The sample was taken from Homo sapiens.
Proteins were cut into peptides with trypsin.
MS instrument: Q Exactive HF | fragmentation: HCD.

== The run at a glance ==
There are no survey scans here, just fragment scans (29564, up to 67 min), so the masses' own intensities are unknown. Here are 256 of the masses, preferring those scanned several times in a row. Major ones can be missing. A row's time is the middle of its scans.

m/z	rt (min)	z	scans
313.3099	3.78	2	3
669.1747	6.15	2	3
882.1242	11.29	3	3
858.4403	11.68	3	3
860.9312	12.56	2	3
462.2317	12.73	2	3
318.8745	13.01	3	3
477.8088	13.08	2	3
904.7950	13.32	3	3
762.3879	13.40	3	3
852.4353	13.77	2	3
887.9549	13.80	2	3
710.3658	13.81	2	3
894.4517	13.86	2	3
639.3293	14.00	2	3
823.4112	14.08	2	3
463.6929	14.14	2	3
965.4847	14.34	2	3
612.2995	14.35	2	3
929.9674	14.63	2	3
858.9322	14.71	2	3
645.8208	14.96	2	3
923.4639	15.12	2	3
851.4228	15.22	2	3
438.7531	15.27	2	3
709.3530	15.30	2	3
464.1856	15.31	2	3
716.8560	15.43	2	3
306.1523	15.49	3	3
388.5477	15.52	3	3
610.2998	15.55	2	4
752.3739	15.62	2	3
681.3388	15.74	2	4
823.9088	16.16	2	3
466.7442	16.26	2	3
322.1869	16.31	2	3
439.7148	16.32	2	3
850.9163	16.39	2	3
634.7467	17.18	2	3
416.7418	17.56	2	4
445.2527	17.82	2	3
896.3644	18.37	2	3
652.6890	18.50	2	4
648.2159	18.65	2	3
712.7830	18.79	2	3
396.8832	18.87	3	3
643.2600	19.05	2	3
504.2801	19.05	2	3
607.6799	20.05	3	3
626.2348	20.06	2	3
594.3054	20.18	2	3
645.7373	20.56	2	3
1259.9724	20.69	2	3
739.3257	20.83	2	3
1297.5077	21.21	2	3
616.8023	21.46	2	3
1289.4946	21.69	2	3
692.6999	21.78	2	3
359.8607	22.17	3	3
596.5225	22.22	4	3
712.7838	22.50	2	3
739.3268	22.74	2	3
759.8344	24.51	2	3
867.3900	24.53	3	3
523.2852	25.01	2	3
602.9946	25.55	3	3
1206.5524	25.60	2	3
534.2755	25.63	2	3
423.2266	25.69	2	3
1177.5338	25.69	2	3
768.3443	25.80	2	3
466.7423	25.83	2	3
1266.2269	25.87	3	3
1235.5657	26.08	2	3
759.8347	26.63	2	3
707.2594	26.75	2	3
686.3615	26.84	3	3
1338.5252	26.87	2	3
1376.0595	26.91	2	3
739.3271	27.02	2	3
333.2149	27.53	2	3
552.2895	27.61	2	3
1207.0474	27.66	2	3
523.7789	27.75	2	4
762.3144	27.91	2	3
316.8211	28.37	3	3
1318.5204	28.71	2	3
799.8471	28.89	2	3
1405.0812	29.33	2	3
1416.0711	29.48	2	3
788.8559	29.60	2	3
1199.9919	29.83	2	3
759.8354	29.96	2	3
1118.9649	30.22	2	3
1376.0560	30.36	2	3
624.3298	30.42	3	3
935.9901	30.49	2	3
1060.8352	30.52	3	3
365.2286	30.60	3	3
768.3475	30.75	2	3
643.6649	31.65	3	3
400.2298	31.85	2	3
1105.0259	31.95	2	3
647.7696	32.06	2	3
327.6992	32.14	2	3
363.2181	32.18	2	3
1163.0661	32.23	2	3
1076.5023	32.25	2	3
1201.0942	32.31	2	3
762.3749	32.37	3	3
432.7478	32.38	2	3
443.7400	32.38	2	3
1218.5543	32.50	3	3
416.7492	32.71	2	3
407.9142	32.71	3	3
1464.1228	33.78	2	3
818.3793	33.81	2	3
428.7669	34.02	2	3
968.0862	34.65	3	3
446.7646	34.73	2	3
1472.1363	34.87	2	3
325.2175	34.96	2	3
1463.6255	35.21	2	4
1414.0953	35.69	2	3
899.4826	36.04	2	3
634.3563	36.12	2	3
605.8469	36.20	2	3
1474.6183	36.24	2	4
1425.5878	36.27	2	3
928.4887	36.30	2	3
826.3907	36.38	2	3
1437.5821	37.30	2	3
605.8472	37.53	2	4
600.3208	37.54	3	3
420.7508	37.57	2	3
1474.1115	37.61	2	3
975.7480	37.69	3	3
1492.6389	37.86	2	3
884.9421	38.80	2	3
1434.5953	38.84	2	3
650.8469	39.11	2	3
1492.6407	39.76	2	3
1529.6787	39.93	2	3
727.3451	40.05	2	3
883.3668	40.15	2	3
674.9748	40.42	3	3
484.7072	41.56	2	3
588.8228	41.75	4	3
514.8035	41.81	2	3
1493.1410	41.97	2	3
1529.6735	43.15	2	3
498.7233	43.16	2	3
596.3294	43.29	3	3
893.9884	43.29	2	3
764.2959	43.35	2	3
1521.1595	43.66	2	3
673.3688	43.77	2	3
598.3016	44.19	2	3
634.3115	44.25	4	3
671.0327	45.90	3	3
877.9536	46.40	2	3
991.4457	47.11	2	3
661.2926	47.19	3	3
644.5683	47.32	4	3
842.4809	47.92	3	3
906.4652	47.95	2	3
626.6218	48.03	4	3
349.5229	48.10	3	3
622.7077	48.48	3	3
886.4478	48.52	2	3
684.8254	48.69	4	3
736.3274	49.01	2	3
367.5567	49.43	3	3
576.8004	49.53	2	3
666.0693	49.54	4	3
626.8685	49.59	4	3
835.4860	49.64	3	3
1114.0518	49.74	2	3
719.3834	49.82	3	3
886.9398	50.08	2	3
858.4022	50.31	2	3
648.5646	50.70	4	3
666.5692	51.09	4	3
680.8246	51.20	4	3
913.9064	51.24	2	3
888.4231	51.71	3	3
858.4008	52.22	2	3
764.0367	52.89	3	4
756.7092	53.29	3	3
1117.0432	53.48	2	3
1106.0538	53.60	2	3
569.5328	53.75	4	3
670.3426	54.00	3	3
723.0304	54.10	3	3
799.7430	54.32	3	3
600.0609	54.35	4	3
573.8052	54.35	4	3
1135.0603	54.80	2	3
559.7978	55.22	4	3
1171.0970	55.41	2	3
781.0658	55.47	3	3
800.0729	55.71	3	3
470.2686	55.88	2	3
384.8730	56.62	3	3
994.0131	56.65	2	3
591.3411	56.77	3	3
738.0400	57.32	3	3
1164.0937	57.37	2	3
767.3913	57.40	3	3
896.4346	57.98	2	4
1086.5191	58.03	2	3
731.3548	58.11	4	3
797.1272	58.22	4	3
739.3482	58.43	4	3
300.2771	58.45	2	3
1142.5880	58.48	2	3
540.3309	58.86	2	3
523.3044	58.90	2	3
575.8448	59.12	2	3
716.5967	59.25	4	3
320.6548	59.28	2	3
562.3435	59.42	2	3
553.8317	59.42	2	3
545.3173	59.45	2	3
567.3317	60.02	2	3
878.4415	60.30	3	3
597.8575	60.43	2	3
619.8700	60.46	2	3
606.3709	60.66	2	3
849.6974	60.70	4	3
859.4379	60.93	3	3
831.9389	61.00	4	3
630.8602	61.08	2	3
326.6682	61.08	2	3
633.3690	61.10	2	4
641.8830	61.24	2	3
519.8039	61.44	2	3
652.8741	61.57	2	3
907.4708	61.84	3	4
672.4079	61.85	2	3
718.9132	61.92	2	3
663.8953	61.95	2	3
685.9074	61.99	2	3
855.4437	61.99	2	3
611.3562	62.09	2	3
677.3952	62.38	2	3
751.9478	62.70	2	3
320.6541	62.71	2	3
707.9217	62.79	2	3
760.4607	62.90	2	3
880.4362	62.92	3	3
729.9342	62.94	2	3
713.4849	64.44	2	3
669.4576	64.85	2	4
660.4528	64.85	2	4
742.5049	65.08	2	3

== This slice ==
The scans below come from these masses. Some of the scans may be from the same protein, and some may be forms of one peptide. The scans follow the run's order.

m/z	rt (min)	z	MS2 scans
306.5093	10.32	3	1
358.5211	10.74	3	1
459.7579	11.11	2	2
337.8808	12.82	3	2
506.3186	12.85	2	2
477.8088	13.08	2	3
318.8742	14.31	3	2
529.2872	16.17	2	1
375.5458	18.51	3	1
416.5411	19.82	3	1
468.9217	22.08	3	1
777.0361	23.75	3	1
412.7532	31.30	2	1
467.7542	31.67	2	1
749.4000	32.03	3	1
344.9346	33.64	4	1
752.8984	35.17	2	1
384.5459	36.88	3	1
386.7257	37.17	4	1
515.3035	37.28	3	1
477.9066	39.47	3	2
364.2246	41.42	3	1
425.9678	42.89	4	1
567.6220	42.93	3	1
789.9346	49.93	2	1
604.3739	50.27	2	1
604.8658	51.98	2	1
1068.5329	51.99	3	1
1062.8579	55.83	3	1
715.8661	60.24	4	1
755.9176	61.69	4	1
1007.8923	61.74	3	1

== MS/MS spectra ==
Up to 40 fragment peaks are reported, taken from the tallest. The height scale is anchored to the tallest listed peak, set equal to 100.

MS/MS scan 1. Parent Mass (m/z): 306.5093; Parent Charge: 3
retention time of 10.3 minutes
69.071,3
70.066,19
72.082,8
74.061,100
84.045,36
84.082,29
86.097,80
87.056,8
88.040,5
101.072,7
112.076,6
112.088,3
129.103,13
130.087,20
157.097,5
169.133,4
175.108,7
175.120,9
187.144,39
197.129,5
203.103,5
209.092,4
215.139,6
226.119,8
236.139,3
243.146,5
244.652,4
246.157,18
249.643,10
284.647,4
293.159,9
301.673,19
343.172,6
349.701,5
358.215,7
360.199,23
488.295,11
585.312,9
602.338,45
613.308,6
Best candidate: TTINKNAR
ID confidence: confident, 99%
Matched peaks:
74.061	a1
86.097	imm(L/I)
602.338	y5
187.144	int(TI-CO)
84.082	imm(K-NH3)
360.199	y3
301.673	y5²⁺
246.157	y2
488.295	y4
293.159	y5-NH3²⁺
585.312	y5-NH3
175.120	y1
87.056	imm(N)
175.108	a2
358.215	y6²⁺
343.172	y3-NH3
215.139	int(TI)
197.129	int(TI-H2O)
349.701	y6-NH3²⁺
203.103	b2
243.146	int(NK)
244.652	y4²⁺
236.139	y4-NH3²⁺
112.088	imm(R-NH3)

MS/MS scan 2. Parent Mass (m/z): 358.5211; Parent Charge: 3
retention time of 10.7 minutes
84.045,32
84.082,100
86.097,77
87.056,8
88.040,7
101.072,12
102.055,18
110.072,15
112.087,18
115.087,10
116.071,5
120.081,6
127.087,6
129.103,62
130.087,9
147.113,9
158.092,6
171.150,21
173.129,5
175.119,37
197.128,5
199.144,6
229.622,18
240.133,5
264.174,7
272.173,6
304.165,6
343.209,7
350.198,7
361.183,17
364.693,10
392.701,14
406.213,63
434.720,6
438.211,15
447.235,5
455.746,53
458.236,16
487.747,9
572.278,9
Best candidate: VVM[Oxidation]RNPGER
ID confidence: confident, 99%
Matched peaks:
406.213	y7-CH4SO²⁺
455.746	y8-CH4SO²⁺
175.119	y1
84.045	imm(E-H2O)
171.150	a2
112.087	imm(R-NH3)
102.055	imm(E)
229.622	y4²⁺
361.183	y3
458.236	y4
438.211	y7²⁺
364.693	y6²⁺
487.747	y8²⁺
572.278	y5
87.056	imm(N)
158.092	y1-NH3
304.165	y2
199.144	b2

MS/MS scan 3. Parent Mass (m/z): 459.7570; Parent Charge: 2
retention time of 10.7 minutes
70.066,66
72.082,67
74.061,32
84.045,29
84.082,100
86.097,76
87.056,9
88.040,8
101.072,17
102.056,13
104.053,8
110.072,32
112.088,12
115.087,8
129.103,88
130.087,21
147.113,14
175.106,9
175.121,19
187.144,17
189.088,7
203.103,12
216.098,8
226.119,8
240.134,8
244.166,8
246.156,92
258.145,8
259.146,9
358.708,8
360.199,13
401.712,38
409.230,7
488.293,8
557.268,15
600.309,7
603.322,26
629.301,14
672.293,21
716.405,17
Compared with scan 1, the neutral mass is about 0.99 Da heavier. The peaks in common include that scan's b2, y1, y2, y3 and y4. Shifted by that mass, divided by the ion's charge: that scan's y5 to 603.322, y6²⁺ to 358.708.
Best candidate: TTIN[Deamidated]KNAR
ID confidence: confident, 98%
Matched peaks:
84.082	imm(K-NH3)
246.156	y2
86.097	imm(L/I)
74.061	a1
603.322	y5
175.121	y1
716.405	y6
360.199	y3
203.103	b2
112.088	imm(R-NH3)
175.106	a2
87.056	imm(N)
358.708	y6²⁺
488.293	y4
409.230	y7²⁺

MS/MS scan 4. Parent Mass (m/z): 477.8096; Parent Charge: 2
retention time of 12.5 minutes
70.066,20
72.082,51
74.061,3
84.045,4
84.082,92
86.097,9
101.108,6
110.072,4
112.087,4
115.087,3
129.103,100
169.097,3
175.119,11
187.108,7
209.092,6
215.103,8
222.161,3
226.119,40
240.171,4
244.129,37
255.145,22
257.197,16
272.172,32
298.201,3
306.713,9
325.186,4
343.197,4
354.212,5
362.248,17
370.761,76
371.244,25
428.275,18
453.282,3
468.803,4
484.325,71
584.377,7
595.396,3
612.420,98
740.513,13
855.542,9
Best candidate: VDKKIVPR
ID confidence: confident, 99%
Matched peaks:
612.420	y5
84.082	imm(K-NH3)
370.761	y6²⁺
484.325	y4
72.082	imm(V)
244.129	int(DK)
272.172	y2
371.244	y3
255.145	y2-NH3
70.066	imm(P)
428.275	y7²⁺
362.248	y6-NH3²⁺
257.197	int(KK)
740.513	y6
175.119	y1
86.097	imm(L/I)
306.713	y5²⁺
855.542	y7
215.103	b2
584.377	b5
187.108	a2
101.108	imm(K)
354.212	y3-NH3
325.186	b3-H2O
112.087	imm(R-NH3)
343.197	b3
468.803	parent-H2O²⁺
453.282	b4-H2O
298.201	y5-NH3²⁺
595.396	y5-NH3

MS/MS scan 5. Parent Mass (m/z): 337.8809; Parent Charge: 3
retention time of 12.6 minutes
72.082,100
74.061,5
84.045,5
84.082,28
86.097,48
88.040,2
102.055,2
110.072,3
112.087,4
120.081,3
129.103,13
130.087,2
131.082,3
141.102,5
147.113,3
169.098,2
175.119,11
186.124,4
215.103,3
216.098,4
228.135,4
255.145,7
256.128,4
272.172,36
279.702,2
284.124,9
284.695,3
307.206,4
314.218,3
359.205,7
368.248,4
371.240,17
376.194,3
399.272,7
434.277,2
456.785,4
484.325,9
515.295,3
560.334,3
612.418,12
Against scan 4, this peptide measures about 57.02 Da heavier. The peaks in common include that scan's b2, y1, y2, y3, y4 and y5. Shifted by that mass, divided by the ion's charge: that scan's y6²⁺ to 399.272, y7²⁺ to 456.785.
Best candidate: VDK[Carbamidomethyl]KIVPR
ID confidence: probable, 85%
Alternative assignments: something else, unlikely, 15%
Matched peaks:
72.082	imm(V)
86.097	imm(L/I)
272.172	y2
84.082	imm(K-NH3)
371.240	y3
612.418	y5
175.119	y1
484.325	y4
255.145	y2-NH3
399.272	y6²⁺
456.785	y7²⁺
186.124	y3²⁺
112.087	imm(R-NH3)
314.218	int(K[Carbamidomethyl]K)
215.103	b2
88.040	imm(D)

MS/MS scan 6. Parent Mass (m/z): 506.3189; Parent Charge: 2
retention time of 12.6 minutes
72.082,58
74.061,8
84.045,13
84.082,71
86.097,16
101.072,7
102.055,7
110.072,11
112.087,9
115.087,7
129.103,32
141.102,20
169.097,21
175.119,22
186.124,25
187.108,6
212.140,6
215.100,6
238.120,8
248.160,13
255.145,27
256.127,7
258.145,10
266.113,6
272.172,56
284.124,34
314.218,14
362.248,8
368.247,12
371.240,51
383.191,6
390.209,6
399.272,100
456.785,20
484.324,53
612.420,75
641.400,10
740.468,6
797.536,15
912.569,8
The same neutral mass as scan 5, at another charge and at about the same time. Recurring here: scan 5's b2, y1, y2, y3, y4, y5, y6²⁺ and y7²⁺.
Best candidate: VDK[Carbamidomethyl]KIVPR
ID confidence: likely, 75%
Alternative assignments: something else, unlikely, 25%
Matched peaks:
399.272	y6²⁺
612.420	y5
84.082	imm(K-NH3)
72.082	imm(V)
272.172	y2
484.324	y4
371.240	y3
255.145	y2-NH3
175.119	y1
456.785	y7²⁺
86.097	imm(L/I)
797.536	y6
314.218	int(K[Carbamidomethyl]K)
641.400	b5
112.087	imm(R-NH3)
912.569	y7
187.108	a2
215.100	b2
740.468	b6
383.191	b3-NH3

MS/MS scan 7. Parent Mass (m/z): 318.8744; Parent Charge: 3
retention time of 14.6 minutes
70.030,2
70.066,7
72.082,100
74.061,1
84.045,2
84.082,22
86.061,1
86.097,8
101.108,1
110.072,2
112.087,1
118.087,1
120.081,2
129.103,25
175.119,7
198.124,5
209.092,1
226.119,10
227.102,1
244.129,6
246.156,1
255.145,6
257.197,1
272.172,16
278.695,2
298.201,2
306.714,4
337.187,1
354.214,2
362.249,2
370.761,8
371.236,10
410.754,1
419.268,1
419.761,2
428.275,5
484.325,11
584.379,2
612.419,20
The same neutral mass as scan 4, in a different charge state, but 2 min later. The peaks in common include scan 4's b5, y1, y2, y4, y5, y5²⁺, y6²⁺ and y7²⁺.
Best candidate: VDKKIVPR
ID confidence: confident, 99%
Matched peaks:
72.082	imm(V)
84.082	imm(K-NH3)
612.419	y5
272.172	y2
484.325	y4
370.761	y6²⁺
86.097	imm(L/I)
175.119	y1
70.066	imm(P)
255.145	y2-NH3
244.129	int(DK)
428.275	y7²⁺
306.714	y5²⁺
354.214	y3-NH3
362.249	y6-NH3²⁺
298.201	y5-NH3²⁺
419.761	y7-NH3²⁺
584.379	b5
257.197	int(KK)
101.108	imm(K)
419.268	y7-H2O²⁺
112.087	imm(R-NH3)

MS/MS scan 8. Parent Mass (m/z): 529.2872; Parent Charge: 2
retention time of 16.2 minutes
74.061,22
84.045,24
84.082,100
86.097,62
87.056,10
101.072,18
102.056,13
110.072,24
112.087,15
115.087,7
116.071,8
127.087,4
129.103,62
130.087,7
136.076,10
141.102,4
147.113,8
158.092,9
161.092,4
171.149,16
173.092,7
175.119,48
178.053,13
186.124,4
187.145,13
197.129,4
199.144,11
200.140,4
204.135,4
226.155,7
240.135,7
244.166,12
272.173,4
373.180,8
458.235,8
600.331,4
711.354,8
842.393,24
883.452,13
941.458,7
Against scan 2, this peptide measures about 15.98 Da lighter. The peaks in common include that scan's b2, y1 and y4.
Best candidate: VVMRNPGER
ID confidence: probable, 90%
Matched peaks:
175.119	y1
842.393	y7-NH3
84.045	imm(E-H2O)
171.149	a2
112.087	imm(R-NH3)
883.452	b8
102.056	imm(E)
199.144	b2
87.056	imm(N)
158.092	y1-NH3
458.235	y4
711.354	y6-NH3
941.458	y8-NH3
600.331	b5

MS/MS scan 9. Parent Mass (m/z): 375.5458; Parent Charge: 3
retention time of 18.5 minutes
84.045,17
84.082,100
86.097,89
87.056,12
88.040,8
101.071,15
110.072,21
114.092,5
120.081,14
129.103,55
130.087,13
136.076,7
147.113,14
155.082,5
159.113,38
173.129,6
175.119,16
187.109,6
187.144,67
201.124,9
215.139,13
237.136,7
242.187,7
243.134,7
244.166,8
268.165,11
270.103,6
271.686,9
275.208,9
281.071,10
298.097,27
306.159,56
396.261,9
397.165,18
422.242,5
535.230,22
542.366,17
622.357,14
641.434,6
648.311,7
Best candidate: SVC[Carbamidomethyl]HVPGLKK
ID confidence: confident, 99%
Matched peaks:
84.082	imm(K-NH3)
86.097	imm(L/I)
129.103	y1-H2O
159.113	a2
110.072	imm(H)
397.165	int(VC[Carbamidomethyl]H)
542.366	y5
147.113	y1
130.087	y1-NH3
268.165	int(PGL)
271.686	y5²⁺
275.208	y2
396.261	int(PGLK)
641.434	y6
187.109	b2

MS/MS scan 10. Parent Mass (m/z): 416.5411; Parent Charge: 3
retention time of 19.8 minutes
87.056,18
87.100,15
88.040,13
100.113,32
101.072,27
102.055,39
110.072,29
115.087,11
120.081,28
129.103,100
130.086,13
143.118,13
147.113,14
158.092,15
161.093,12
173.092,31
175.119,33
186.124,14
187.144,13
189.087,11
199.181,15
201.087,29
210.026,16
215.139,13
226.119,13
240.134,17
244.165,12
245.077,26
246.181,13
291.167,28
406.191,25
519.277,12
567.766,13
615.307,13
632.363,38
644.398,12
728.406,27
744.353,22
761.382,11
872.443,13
Best candidate: GDENTVIDLGSK
ID confidence: probable, 85%
Alternative assignments: something else, unlikely, 15%
Matched peaks:
129.103	y1-H2O
102.055	imm(E)
632.363	y6
291.167	y3
87.056	imm(N)
147.113	y1
130.086	y1-NH3
88.040	imm(D)
519.277	y5

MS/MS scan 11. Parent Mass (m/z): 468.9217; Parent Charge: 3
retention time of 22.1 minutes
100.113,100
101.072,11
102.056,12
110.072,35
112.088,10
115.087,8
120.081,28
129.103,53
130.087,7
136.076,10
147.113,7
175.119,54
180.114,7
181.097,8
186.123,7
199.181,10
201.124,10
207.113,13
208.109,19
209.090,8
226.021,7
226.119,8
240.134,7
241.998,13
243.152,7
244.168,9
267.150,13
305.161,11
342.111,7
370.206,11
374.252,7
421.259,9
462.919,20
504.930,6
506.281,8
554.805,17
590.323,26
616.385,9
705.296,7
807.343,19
Best candidate: QPAPPREAHFVR
ID confidence: probable, 90%
Matched peaks:
175.119	y1
110.072	imm(H)
120.081	imm(F)
590.323	y10²⁺
462.919	parent-H2O³⁺
208.109	b2-H2O
554.805	y9²⁺
102.056	imm(E)
101.072	a1
370.206	y9³⁺
112.088	imm(R-NH3)
421.259	y3
226.119	b2
506.281	y8²⁺
209.090	b2-NH3

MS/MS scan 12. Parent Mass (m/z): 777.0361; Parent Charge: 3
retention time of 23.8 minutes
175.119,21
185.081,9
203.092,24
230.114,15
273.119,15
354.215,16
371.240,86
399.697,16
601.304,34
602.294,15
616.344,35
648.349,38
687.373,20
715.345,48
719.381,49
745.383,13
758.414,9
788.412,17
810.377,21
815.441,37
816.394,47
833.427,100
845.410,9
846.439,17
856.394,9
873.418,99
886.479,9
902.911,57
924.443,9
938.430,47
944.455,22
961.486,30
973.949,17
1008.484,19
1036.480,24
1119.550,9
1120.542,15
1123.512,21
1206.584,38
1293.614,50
Best candidate: RNTTQNTGYSSGTQNANYPVR
ID confidence: confident, 99%
Matched peaks:
833.427	y7
873.418	b8
371.240	y3
1293.614	y12
719.381	y6
715.345	b6
816.394	b7
1206.584	y11
648.349	y5
601.304	b5
961.486	y8
1036.480	b9
944.455	y8-NH3
1123.512	b10
175.119	y1
1008.484	a9
399.697	b7-H2O²⁺
354.215	y3-NH3
273.119	int(NTG)
230.114	int(TQ)
856.394	b8-NH3
1119.550	y10

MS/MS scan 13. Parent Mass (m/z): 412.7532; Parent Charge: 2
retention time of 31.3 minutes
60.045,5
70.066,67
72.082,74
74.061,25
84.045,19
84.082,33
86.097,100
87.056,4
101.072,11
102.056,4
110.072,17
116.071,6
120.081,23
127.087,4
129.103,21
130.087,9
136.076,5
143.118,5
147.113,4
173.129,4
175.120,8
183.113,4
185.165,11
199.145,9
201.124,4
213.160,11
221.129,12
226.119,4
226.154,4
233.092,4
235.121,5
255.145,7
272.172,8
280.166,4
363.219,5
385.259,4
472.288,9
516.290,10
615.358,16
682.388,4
Best candidate: unknown

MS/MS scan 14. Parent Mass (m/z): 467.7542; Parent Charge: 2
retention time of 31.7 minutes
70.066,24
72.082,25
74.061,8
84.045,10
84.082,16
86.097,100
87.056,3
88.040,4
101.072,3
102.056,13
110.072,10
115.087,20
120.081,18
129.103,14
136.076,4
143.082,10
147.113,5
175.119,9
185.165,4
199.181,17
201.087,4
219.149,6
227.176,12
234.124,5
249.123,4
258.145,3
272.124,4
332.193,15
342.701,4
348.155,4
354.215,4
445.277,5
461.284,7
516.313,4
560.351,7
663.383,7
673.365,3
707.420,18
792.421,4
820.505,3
Best candidate: AAEIDFLR
ID confidence: likely, 75%
Alternative assignments: something else, unlikely, 25%
Matched peaks:
86.097	imm(L/I)
115.087	a2
120.081	imm(F)
332.193	y5²⁺
102.056	imm(E)
143.082	b2
84.045	imm(E-H2O)
175.119	y1
663.383	y5
88.040	imm(D)
201.087	int(AE)
272.124	b3
792.421	y6
Probable second peptide in the scan: ILFVGTKR, 2+, precursor 467.30. Ions: b2 227.176, y4 461.284, y5 560.351, y6 707.420, y7 820.505

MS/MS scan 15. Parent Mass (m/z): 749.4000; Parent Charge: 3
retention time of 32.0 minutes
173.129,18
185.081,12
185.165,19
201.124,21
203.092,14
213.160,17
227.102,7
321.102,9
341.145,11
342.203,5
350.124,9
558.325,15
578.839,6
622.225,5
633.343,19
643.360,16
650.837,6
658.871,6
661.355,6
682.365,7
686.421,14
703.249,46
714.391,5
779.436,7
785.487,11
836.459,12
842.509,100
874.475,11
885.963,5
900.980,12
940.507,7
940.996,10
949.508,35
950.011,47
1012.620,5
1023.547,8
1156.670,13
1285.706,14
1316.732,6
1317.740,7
Best candidate: SLFPENLQADKKGRPTTAGSK as its M+1 isotope
ID confidence: probable, 90%
Matched peaks:
950.011	y18²⁺ M+1
949.508	y18²⁺
201.124	b2
633.343	y18³⁺
173.129	a2
836.459	y16²⁺
900.980	y17²⁺
341.145	int(PEN)
874.475	y9
940.996	y18-NH3²⁺
940.507	y18-H2O²⁺
1317.740	y13 M+1
779.436	y15²⁺
682.365	y19³⁺
1316.732	y13
658.871	y13²⁺
661.355	y7
714.391	y14-NH3²⁺

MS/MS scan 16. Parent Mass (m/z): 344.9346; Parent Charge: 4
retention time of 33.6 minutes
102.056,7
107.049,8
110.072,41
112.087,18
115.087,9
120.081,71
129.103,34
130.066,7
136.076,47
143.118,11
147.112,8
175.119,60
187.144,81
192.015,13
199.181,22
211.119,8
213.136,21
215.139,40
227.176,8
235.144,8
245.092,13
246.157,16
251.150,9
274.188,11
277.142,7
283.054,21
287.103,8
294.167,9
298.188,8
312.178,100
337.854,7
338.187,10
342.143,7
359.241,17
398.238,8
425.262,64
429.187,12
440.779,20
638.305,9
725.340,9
Best candidate: NSFRYNGLIHR
ID confidence: probable, 90%
Matched peaks:
312.178	y2
120.081	imm(F)
425.262	y3
175.119	y1
136.076	imm(Y)
110.072	imm(H)
199.181	int(LI-CO)
213.136	y3²⁺
112.087	imm(R-NH3)
251.150	int(IH)
294.167	y2-H2O
227.176	int(LI)
298.188	y5²⁺
398.238	int(NGLI)

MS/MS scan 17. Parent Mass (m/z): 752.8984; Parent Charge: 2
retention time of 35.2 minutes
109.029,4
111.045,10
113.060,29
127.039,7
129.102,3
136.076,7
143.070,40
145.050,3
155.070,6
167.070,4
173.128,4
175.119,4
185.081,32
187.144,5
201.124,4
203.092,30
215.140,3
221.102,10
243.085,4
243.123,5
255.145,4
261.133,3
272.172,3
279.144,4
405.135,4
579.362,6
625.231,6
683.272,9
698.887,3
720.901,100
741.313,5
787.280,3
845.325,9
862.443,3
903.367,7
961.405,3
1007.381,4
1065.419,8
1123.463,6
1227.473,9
Best candidate: SLYTSM[Oxidation]ARPPLPR
ID confidence: probable, 90%
Matched peaks:
720.901	parent-CH4SO²⁺
136.076	imm(Y)
579.362	y5
255.145	y2-NH3
173.128	a2
201.124	b2
175.119	y1
862.443	b8-CH4SO
272.172	y2

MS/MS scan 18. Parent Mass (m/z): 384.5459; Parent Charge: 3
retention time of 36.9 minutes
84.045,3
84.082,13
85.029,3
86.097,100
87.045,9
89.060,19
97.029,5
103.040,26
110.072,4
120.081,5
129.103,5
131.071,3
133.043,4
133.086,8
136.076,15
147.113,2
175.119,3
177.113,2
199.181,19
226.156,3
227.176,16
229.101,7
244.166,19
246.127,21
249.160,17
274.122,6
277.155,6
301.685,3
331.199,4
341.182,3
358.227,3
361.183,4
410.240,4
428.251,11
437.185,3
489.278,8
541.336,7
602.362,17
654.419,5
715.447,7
Best candidate: C[Carbamidomethyl]LYLIGREK
ID confidence: confident, 99%
Matched peaks:
86.097	imm(L/I)
246.127	a2
199.181	int(LI-CO)
249.160	int(LY-CO)
602.362	y5
227.176	int(LI)
136.076	imm(Y)
84.082	imm(K-NH3)
489.278	y4
715.447	y6
274.122	b2
277.155	int(LY)
129.103	y1-H2O
133.043	a1
301.685	y5²⁺
358.227	y6²⁺
437.185	b3
84.045	imm(E-H2O)
147.113	y1

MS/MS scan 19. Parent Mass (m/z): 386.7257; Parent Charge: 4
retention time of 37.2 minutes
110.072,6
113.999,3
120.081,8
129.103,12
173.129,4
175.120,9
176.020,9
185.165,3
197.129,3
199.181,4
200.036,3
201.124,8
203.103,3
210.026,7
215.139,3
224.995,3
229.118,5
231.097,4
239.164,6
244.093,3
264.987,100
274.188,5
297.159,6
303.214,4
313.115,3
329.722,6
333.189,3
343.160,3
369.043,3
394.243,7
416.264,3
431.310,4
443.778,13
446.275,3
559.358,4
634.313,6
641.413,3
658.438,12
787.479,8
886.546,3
Best candidate: ITENSIVENLKKR
ID confidence: confident, 99%
Matched peaks:
443.778	y7²⁺
658.438	y5
175.120	y1
787.479	y6
394.243	y6²⁺
329.722	y5²⁺
431.310	y3
303.214	y2
215.139	b2
197.129	b2-H2O
641.413	y5-NH3
343.160	int(VEN)
886.546	y7

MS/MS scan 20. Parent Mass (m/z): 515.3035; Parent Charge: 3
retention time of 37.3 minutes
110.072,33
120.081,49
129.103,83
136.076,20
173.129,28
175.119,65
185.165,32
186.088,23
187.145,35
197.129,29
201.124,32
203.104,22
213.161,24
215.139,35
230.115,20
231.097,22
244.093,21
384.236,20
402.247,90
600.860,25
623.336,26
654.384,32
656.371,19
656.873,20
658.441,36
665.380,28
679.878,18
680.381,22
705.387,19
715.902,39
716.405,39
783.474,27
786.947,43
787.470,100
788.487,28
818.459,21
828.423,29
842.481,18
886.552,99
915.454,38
Same neutral mass as scan 19, in a different charge state and at about the same time. The peaks in common include that scan's b2, y1, y5, y6 and y7.
Best candidate: ITENSIVENLKKR
ID confidence: probable, 90%
Matched peaks:
787.470	y6
886.552	y7
175.119	y1
716.405	y12²⁺ M+1
715.902	y12²⁺
658.441	y5
187.145	a2
215.139	b2
197.129	b2-H2O
665.380	y11²⁺
600.860	y10²⁺
656.873	y11-NH3²⁺
656.371	y11-H2O²⁺

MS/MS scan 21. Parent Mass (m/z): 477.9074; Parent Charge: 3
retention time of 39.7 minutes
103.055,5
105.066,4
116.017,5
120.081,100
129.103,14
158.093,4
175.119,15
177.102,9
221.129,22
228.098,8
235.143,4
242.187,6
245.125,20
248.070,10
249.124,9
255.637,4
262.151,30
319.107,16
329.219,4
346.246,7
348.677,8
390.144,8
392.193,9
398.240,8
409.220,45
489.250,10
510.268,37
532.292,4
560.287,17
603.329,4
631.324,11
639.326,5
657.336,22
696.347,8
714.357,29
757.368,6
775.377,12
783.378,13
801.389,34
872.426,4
Best candidate: KSMRQSTAEHTR
ID confidence: possible, 50%
Alternative assignments: something else, possible, 50%
Matched peaks:
801.389	y7
714.357	y6
175.119	y1
783.378	y7-H2O
631.324	b5
392.193	y7-H2O²⁺
696.347	y6-H2O
348.677	y6-H2O²⁺
872.426	b8-H2O
158.093	y1-NH3

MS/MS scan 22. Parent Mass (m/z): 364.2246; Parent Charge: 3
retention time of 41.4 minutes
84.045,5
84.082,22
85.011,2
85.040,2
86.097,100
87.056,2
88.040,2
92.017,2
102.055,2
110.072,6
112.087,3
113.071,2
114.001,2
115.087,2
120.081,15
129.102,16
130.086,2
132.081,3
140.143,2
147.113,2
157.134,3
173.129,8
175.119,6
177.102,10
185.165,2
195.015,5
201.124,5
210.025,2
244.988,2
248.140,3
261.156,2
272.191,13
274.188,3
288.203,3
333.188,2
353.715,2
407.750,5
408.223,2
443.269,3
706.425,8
Best candidate: LASLGLKFNK
ID confidence: probable, 90%
Matched peaks:
86.097	imm(L/I)
84.082	imm(K-NH3)
129.102	y1-H2O
120.081	imm(F)
173.129	int(SL-CO)
706.425	y6
201.124	int(SL)
157.134	a2
147.113	y1
87.056	imm(N)
130.086	y1-NH3
353.715	y6²⁺
261.156	y2
408.223	y3

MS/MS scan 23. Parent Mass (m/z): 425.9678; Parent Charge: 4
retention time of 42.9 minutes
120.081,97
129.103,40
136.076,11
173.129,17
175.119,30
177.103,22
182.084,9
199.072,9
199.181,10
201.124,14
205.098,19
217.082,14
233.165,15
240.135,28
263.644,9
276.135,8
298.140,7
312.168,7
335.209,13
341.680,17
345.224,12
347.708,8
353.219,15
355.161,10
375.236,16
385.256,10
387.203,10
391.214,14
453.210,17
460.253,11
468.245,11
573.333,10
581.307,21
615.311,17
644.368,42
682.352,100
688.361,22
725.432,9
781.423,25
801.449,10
Best candidate: EKIDFADTVTKYDR
ID confidence: probable, 90%
Matched peaks:
682.352	y5
120.081	imm(F)
175.119	y1
240.135	b2-H2O
781.423	y6
581.307	y4
341.680	y5²⁺
453.210	y3
173.129	int(TV-CO)
615.311	b5-H2O
353.219	b3-H2O
201.124	int(TV)
217.082	int(DT)
391.214	y6²⁺
468.245	b4-H2O
136.076	imm(Y)
199.072	int(DT-H2O)

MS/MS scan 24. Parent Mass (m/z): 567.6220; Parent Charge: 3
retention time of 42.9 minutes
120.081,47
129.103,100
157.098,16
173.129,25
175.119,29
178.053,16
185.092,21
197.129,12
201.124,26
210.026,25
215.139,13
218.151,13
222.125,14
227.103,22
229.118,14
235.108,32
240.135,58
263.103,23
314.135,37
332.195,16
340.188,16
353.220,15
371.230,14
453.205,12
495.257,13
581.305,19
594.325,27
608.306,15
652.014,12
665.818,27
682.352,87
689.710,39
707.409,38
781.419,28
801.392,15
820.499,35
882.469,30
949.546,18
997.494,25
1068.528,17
The same neutral mass as scan 23, in a different charge state and at about the same time. Recurring here: scan 23's y1, y3, y4, y5 and y6.
Best candidate: EKIDFADTVTKYDR
ID confidence: confident, 99%
Matched peaks:
682.352	y5
240.135	b2-H2O
120.081	imm(F)
235.108	int(DF-CO)
882.469	y7
175.119	y1
781.419	y6
665.818	y11²⁺
201.124	int(TV)
173.129	int(TV-CO)
997.494	y8
263.103	int(DF)
581.305	y4
1068.528	y9
608.306	y10²⁺
353.220	b3-H2O
371.230	b3
229.118	int(ID)
453.205	y3

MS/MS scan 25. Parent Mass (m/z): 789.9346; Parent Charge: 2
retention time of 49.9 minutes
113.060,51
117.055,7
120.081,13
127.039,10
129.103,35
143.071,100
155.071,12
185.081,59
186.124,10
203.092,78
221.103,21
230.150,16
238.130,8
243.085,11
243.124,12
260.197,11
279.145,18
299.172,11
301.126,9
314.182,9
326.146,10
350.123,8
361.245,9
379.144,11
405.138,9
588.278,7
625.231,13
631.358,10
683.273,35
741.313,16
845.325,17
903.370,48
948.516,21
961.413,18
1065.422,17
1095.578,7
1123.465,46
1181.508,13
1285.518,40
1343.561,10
Best candidate: GKQGLFPNNYVTKI
ID confidence: probable, 90%
Matched peaks:
948.516	y8
120.081	imm(F)
260.197	y2
186.124	b2
631.358	b6
314.182	b3
361.245	y3
1095.578	y9

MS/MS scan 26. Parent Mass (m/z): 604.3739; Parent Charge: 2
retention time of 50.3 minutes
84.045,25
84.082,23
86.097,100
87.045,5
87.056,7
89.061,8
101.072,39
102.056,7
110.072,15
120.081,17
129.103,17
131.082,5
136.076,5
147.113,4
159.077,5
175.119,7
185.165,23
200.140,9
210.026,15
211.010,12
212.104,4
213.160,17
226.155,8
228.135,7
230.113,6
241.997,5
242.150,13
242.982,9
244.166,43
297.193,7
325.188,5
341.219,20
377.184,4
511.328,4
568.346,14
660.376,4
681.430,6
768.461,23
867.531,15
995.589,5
Best candidate: VLQVSIGPGLPK
ID confidence: confident, 99%
Matched peaks:
86.097	imm(L/I)
244.166	y2
101.072	imm(Q)
84.045	imm(Q-NH3)
84.082	imm(K-NH3)
768.461	y8
185.165	a2
341.219	b3
213.160	b2
129.103	y1-H2O
867.531	y9
568.346	y6
242.150	int(LQ)
200.140	int(QV-CO)
226.155	y2-H2O
228.135	int(QV)
681.430	y7
325.188	int(IGPG)
995.589	y10
147.113	y1
511.328	y5
212.104	int(GPG)

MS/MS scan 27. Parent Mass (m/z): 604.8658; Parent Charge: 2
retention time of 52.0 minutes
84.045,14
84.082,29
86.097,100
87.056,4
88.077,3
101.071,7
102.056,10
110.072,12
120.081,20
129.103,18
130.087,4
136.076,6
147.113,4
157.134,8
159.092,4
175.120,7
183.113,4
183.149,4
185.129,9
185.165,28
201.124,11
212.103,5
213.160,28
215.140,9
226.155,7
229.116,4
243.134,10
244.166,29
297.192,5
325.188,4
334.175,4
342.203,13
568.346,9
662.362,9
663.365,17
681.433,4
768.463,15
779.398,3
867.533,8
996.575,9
Relative to scan 26, the neutral mass is about 0.98 Da heavier. Shared peaks include that scan's b2, y1, y2, y6, y7, y8 and y9. Moved by the same mass: that scan's b3 to 342.203, y10 to 996.575.
Best candidate: VLQ[Deamidated]VSIGPGLPK
ID confidence: confident, 99%
Matched peaks:
86.097	imm(L/I)
84.082	imm(K-NH3)
244.166	y2
213.160	b2
185.165	a2
129.103	y1-H2O
768.463	y8
342.203	b3
201.124	int(SI)
243.134	int(LQ[Deamidated])
568.346	y6
215.140	int(LQ[Deamidated]-CO)
996.575	y10
867.533	y9
226.155	y2-H2O
212.103	int(GPG)
325.188	int(IGPG)
681.433	y7
147.113	y1
229.116	int(Q[Deamidated]V)
183.113	int(SI-H2O)
130.087	y1-NH3

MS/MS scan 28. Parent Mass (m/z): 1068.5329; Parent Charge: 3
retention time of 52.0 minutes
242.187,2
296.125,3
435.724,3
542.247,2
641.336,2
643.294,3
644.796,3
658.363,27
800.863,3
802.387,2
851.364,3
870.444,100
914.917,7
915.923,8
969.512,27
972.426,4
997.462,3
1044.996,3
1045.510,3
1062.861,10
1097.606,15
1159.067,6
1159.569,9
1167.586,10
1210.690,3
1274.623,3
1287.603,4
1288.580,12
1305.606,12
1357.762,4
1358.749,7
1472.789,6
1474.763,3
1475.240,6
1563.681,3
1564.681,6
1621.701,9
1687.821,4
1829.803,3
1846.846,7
Best candidate: QQSTSSDRVSQTPESLDFLKVPDQGAAGVR
ID confidence: probable, 90%
Matched peaks:
870.444	y9
969.512	y10
658.363	y7
1097.606	y11
1305.606	b12
1288.580	b12-NH3
1062.861	parent-NH3³⁺
1167.586	b21²⁺
1159.569	b21-NH3²⁺ M+1
1846.846	b17
914.917	b17-H2O²⁺
1472.789	y14
1159.067	b21-NH3²⁺
1287.603	b12-H2O
1357.762	y13
1044.996	b19-H2O²⁺
1210.690	y12
1829.803	b17-NH3
644.796	b12-NH3²⁺
800.863	b15-H2O²⁺
997.462	b18²⁺
435.724	y9²⁺
242.187	int(LK)
641.336	y7-NH3
542.247	int(PESLD)

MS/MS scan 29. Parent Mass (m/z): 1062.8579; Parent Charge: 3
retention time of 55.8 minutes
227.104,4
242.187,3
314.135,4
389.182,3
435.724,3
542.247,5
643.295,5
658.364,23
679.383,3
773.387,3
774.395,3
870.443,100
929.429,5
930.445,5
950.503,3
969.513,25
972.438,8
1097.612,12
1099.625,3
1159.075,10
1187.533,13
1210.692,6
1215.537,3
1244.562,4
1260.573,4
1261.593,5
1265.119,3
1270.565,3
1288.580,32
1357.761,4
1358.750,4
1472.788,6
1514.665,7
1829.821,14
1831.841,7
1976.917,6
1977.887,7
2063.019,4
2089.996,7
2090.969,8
Relative to scan 28, this peptide measures about 17.02 Da lighter. Recurring here: that scan's y7, y9, y9²⁺, y10, y11, y12, y13 and y14. Shifted by that mass, divided by the ion's charge: that scan's b12 to 1288.580, b17 to 1829.821, b21²⁺ to 1159.075.
Best candidate: [Gln->pyro-Glu]-QQSTSSDRVSQTPESLDFLKVPDQGAAGVR
ID confidence: probable, 90%
Matched peaks:
870.443	y9
1288.580	b12
969.513	y10
658.364	y7
1829.821	b17
1187.533	b11
1097.612	y11
1159.075	b21²⁺
972.438	b9
1514.665	b14
1472.788	y14
1210.692	y12
542.247	int(PESLD)
1357.761	y13
314.135	int(PES)
227.104	int(PE)
1265.119	b23²⁺
1270.565	b12-H2O
242.187	int(LK)
679.383	y13²⁺
435.724	y9²⁺
773.387	y8

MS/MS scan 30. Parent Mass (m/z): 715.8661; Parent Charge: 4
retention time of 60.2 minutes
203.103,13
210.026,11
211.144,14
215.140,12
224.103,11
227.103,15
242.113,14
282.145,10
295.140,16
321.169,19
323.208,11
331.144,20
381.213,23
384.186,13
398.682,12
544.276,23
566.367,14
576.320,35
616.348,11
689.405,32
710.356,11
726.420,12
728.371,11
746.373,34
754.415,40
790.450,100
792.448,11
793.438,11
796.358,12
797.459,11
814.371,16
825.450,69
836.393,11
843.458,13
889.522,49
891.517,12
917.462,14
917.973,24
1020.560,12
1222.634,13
Best candidate: TTPPSVYPLAPGSAAQTNSMVTLGC[Carbamidomethyl]LVK
ID confidence: probable, 90%
Matched peaks:
790.450	y7
889.522	y8
576.320	y5
746.373	b7
689.405	y6
381.213	int(PPSV)
544.276	int(PPSVY)
331.144	int(LGC[Carbamidomethyl])
917.462	y18²⁺
242.113	int(PGS)
384.186	int(PGSAA)
203.103	b2
1020.560	y9
224.103	int(PGS-H2O)
282.145	b3-H2O

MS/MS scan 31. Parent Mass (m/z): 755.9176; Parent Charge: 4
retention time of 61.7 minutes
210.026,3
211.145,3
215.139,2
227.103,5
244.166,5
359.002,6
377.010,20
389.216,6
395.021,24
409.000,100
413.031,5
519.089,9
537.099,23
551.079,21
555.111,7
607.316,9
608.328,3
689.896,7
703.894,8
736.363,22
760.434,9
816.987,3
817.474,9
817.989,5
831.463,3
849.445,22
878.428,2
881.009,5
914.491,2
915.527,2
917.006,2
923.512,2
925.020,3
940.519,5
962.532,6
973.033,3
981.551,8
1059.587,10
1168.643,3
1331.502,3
Best candidate: VSGGGTKVQHVKDIILQSNPLLEAFGNAK
ID confidence: probable, 90%
Matched peaks:
849.445	y8
736.363	y7
1059.587	y10
760.434	b15²⁺
607.316	y6
981.551	b19²⁺
703.894	b14²⁺
389.216	y4
962.532	y9
881.009	b17²⁺
816.987	b16²⁺
973.033	b19-NH3²⁺
915.527	b18-H2O²⁺

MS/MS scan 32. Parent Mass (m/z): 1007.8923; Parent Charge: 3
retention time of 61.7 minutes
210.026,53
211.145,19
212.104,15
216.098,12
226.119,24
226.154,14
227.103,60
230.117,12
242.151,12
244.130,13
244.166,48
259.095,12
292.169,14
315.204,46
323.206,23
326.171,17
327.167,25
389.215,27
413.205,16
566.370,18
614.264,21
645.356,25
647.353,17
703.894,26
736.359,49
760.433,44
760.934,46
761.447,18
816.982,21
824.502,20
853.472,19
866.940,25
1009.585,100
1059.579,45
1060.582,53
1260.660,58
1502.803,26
Best candidate: VSGGGTKVQHVKDIILQSNPLLEAFGNAK as its M+1 isotope
ID confidence: probable, 85%
Alternative assignments: something else, unlikely, 15%
Matched peaks:
1260.660	y12
1060.582	y10 M+1
736.359	y7
760.934	b15²⁺ M+1
1059.579	y10
760.433	b15²⁺
389.215	y4
703.894	b14²⁺
226.119	b3-H2O
816.982	b16²⁺
647.353	b13²⁺
244.130	b3
216.098	int(GGT)

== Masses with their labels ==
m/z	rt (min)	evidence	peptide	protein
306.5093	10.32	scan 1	TTINKNAR	RPL28
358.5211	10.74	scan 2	VVM[Oxidation]RNPGER	MYO1E
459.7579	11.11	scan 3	TTIN[Deamidated]KNAR	RPL28
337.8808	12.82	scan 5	VDK[Carbamidomethyl]KIVPR	-
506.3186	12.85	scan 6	VDK[Carbamidomethyl]KIVPR (uncertain)	-
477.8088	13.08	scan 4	VDKKIVPR	-
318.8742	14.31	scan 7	VDKKIVPR	-
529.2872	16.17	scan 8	VVMRNPGER	MYO1E
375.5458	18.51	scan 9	SVC[Carbamidomethyl]HVPGLKK	TRIM21
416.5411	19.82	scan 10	GDENTVIDLGSK	-
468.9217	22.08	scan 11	QPAPPREAHFVR	RPL21
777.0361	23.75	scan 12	RNTTQNTGYSSGTQNANYPVR	MYO1E
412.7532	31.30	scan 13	unlabelled	-
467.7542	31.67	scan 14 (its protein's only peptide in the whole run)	AAEIDFLR (uncertain)	SCLT1, if the peptide is right (rests on one peptide)
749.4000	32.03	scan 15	SLFPENLQADKKGRPTTAGSK as its M+1 isotope	MYO1E
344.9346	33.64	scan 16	NSFRYNGLIHR	RPL28
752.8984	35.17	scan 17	SLYTSM[Oxidation]ARPPLPR	MYO1E
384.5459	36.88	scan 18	C[Carbamidomethyl]LYLIGREK	MYO1E
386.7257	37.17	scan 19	ITENSIVENLKKR	MYO1E
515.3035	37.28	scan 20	ITENSIVENLKKR	MYO1E
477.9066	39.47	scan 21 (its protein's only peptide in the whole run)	KSMRQSTAEHTR (uncertain)	VPS72, if the peptide is right (rests on one peptide)
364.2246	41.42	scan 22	LASLGLKFNK	PGAM5
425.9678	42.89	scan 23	EKIDFADTVTKYDR	MYO1E
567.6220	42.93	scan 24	EKIDFADTVTKYDR	MYO1E
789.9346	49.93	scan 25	GKQGLFPNNYVTKI	MYO1E
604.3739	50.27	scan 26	VLQVSIGPGLPK	MYO1E
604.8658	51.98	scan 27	VLQ[Deamidated]VSIGPGLPK	MYO1E
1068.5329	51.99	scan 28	QQSTSSDRVSQTPESLDFLKVPDQGAAGVR	MYO1E
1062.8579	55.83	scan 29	[Gln->pyro-Glu]-QQSTSSDRVSQTPESLDFLKVPDQGAAGVR	MYO1E
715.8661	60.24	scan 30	TTPPSVYPLAPGSAAQTNSMVTLGC[Carbamidomethyl]LVK	-
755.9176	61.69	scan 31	VSGGGTKVQHVKDIILQSNPLLEAFGNAK	MYO1E
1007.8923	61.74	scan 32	VSGGGTKVQHVKDIILQSNPLLEAFGNAK as its M+1 isotope	MYO1E

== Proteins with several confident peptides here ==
- Scans 1, 3 and 16: 2 peptides of Large ribosomal subunit protein eL28 (RPL28, P46779). These scans cover residues 36-46 and 80-87 of its 137 residues.
- Scans 2, 8, 12, 15, 17, 18, 19, 20, 23, 24, 25, 26, 27, 28, 29, 31 and 32: 11 peptides of Unconventional myosin-Ie (MYO1E, Q12965). These scans cover residues 30-42, 132-160, 199-207, 544-564, 762-775, 790-798, 915-926, 933-953, 987-1029 and 1095-1108 of its 1108 residues.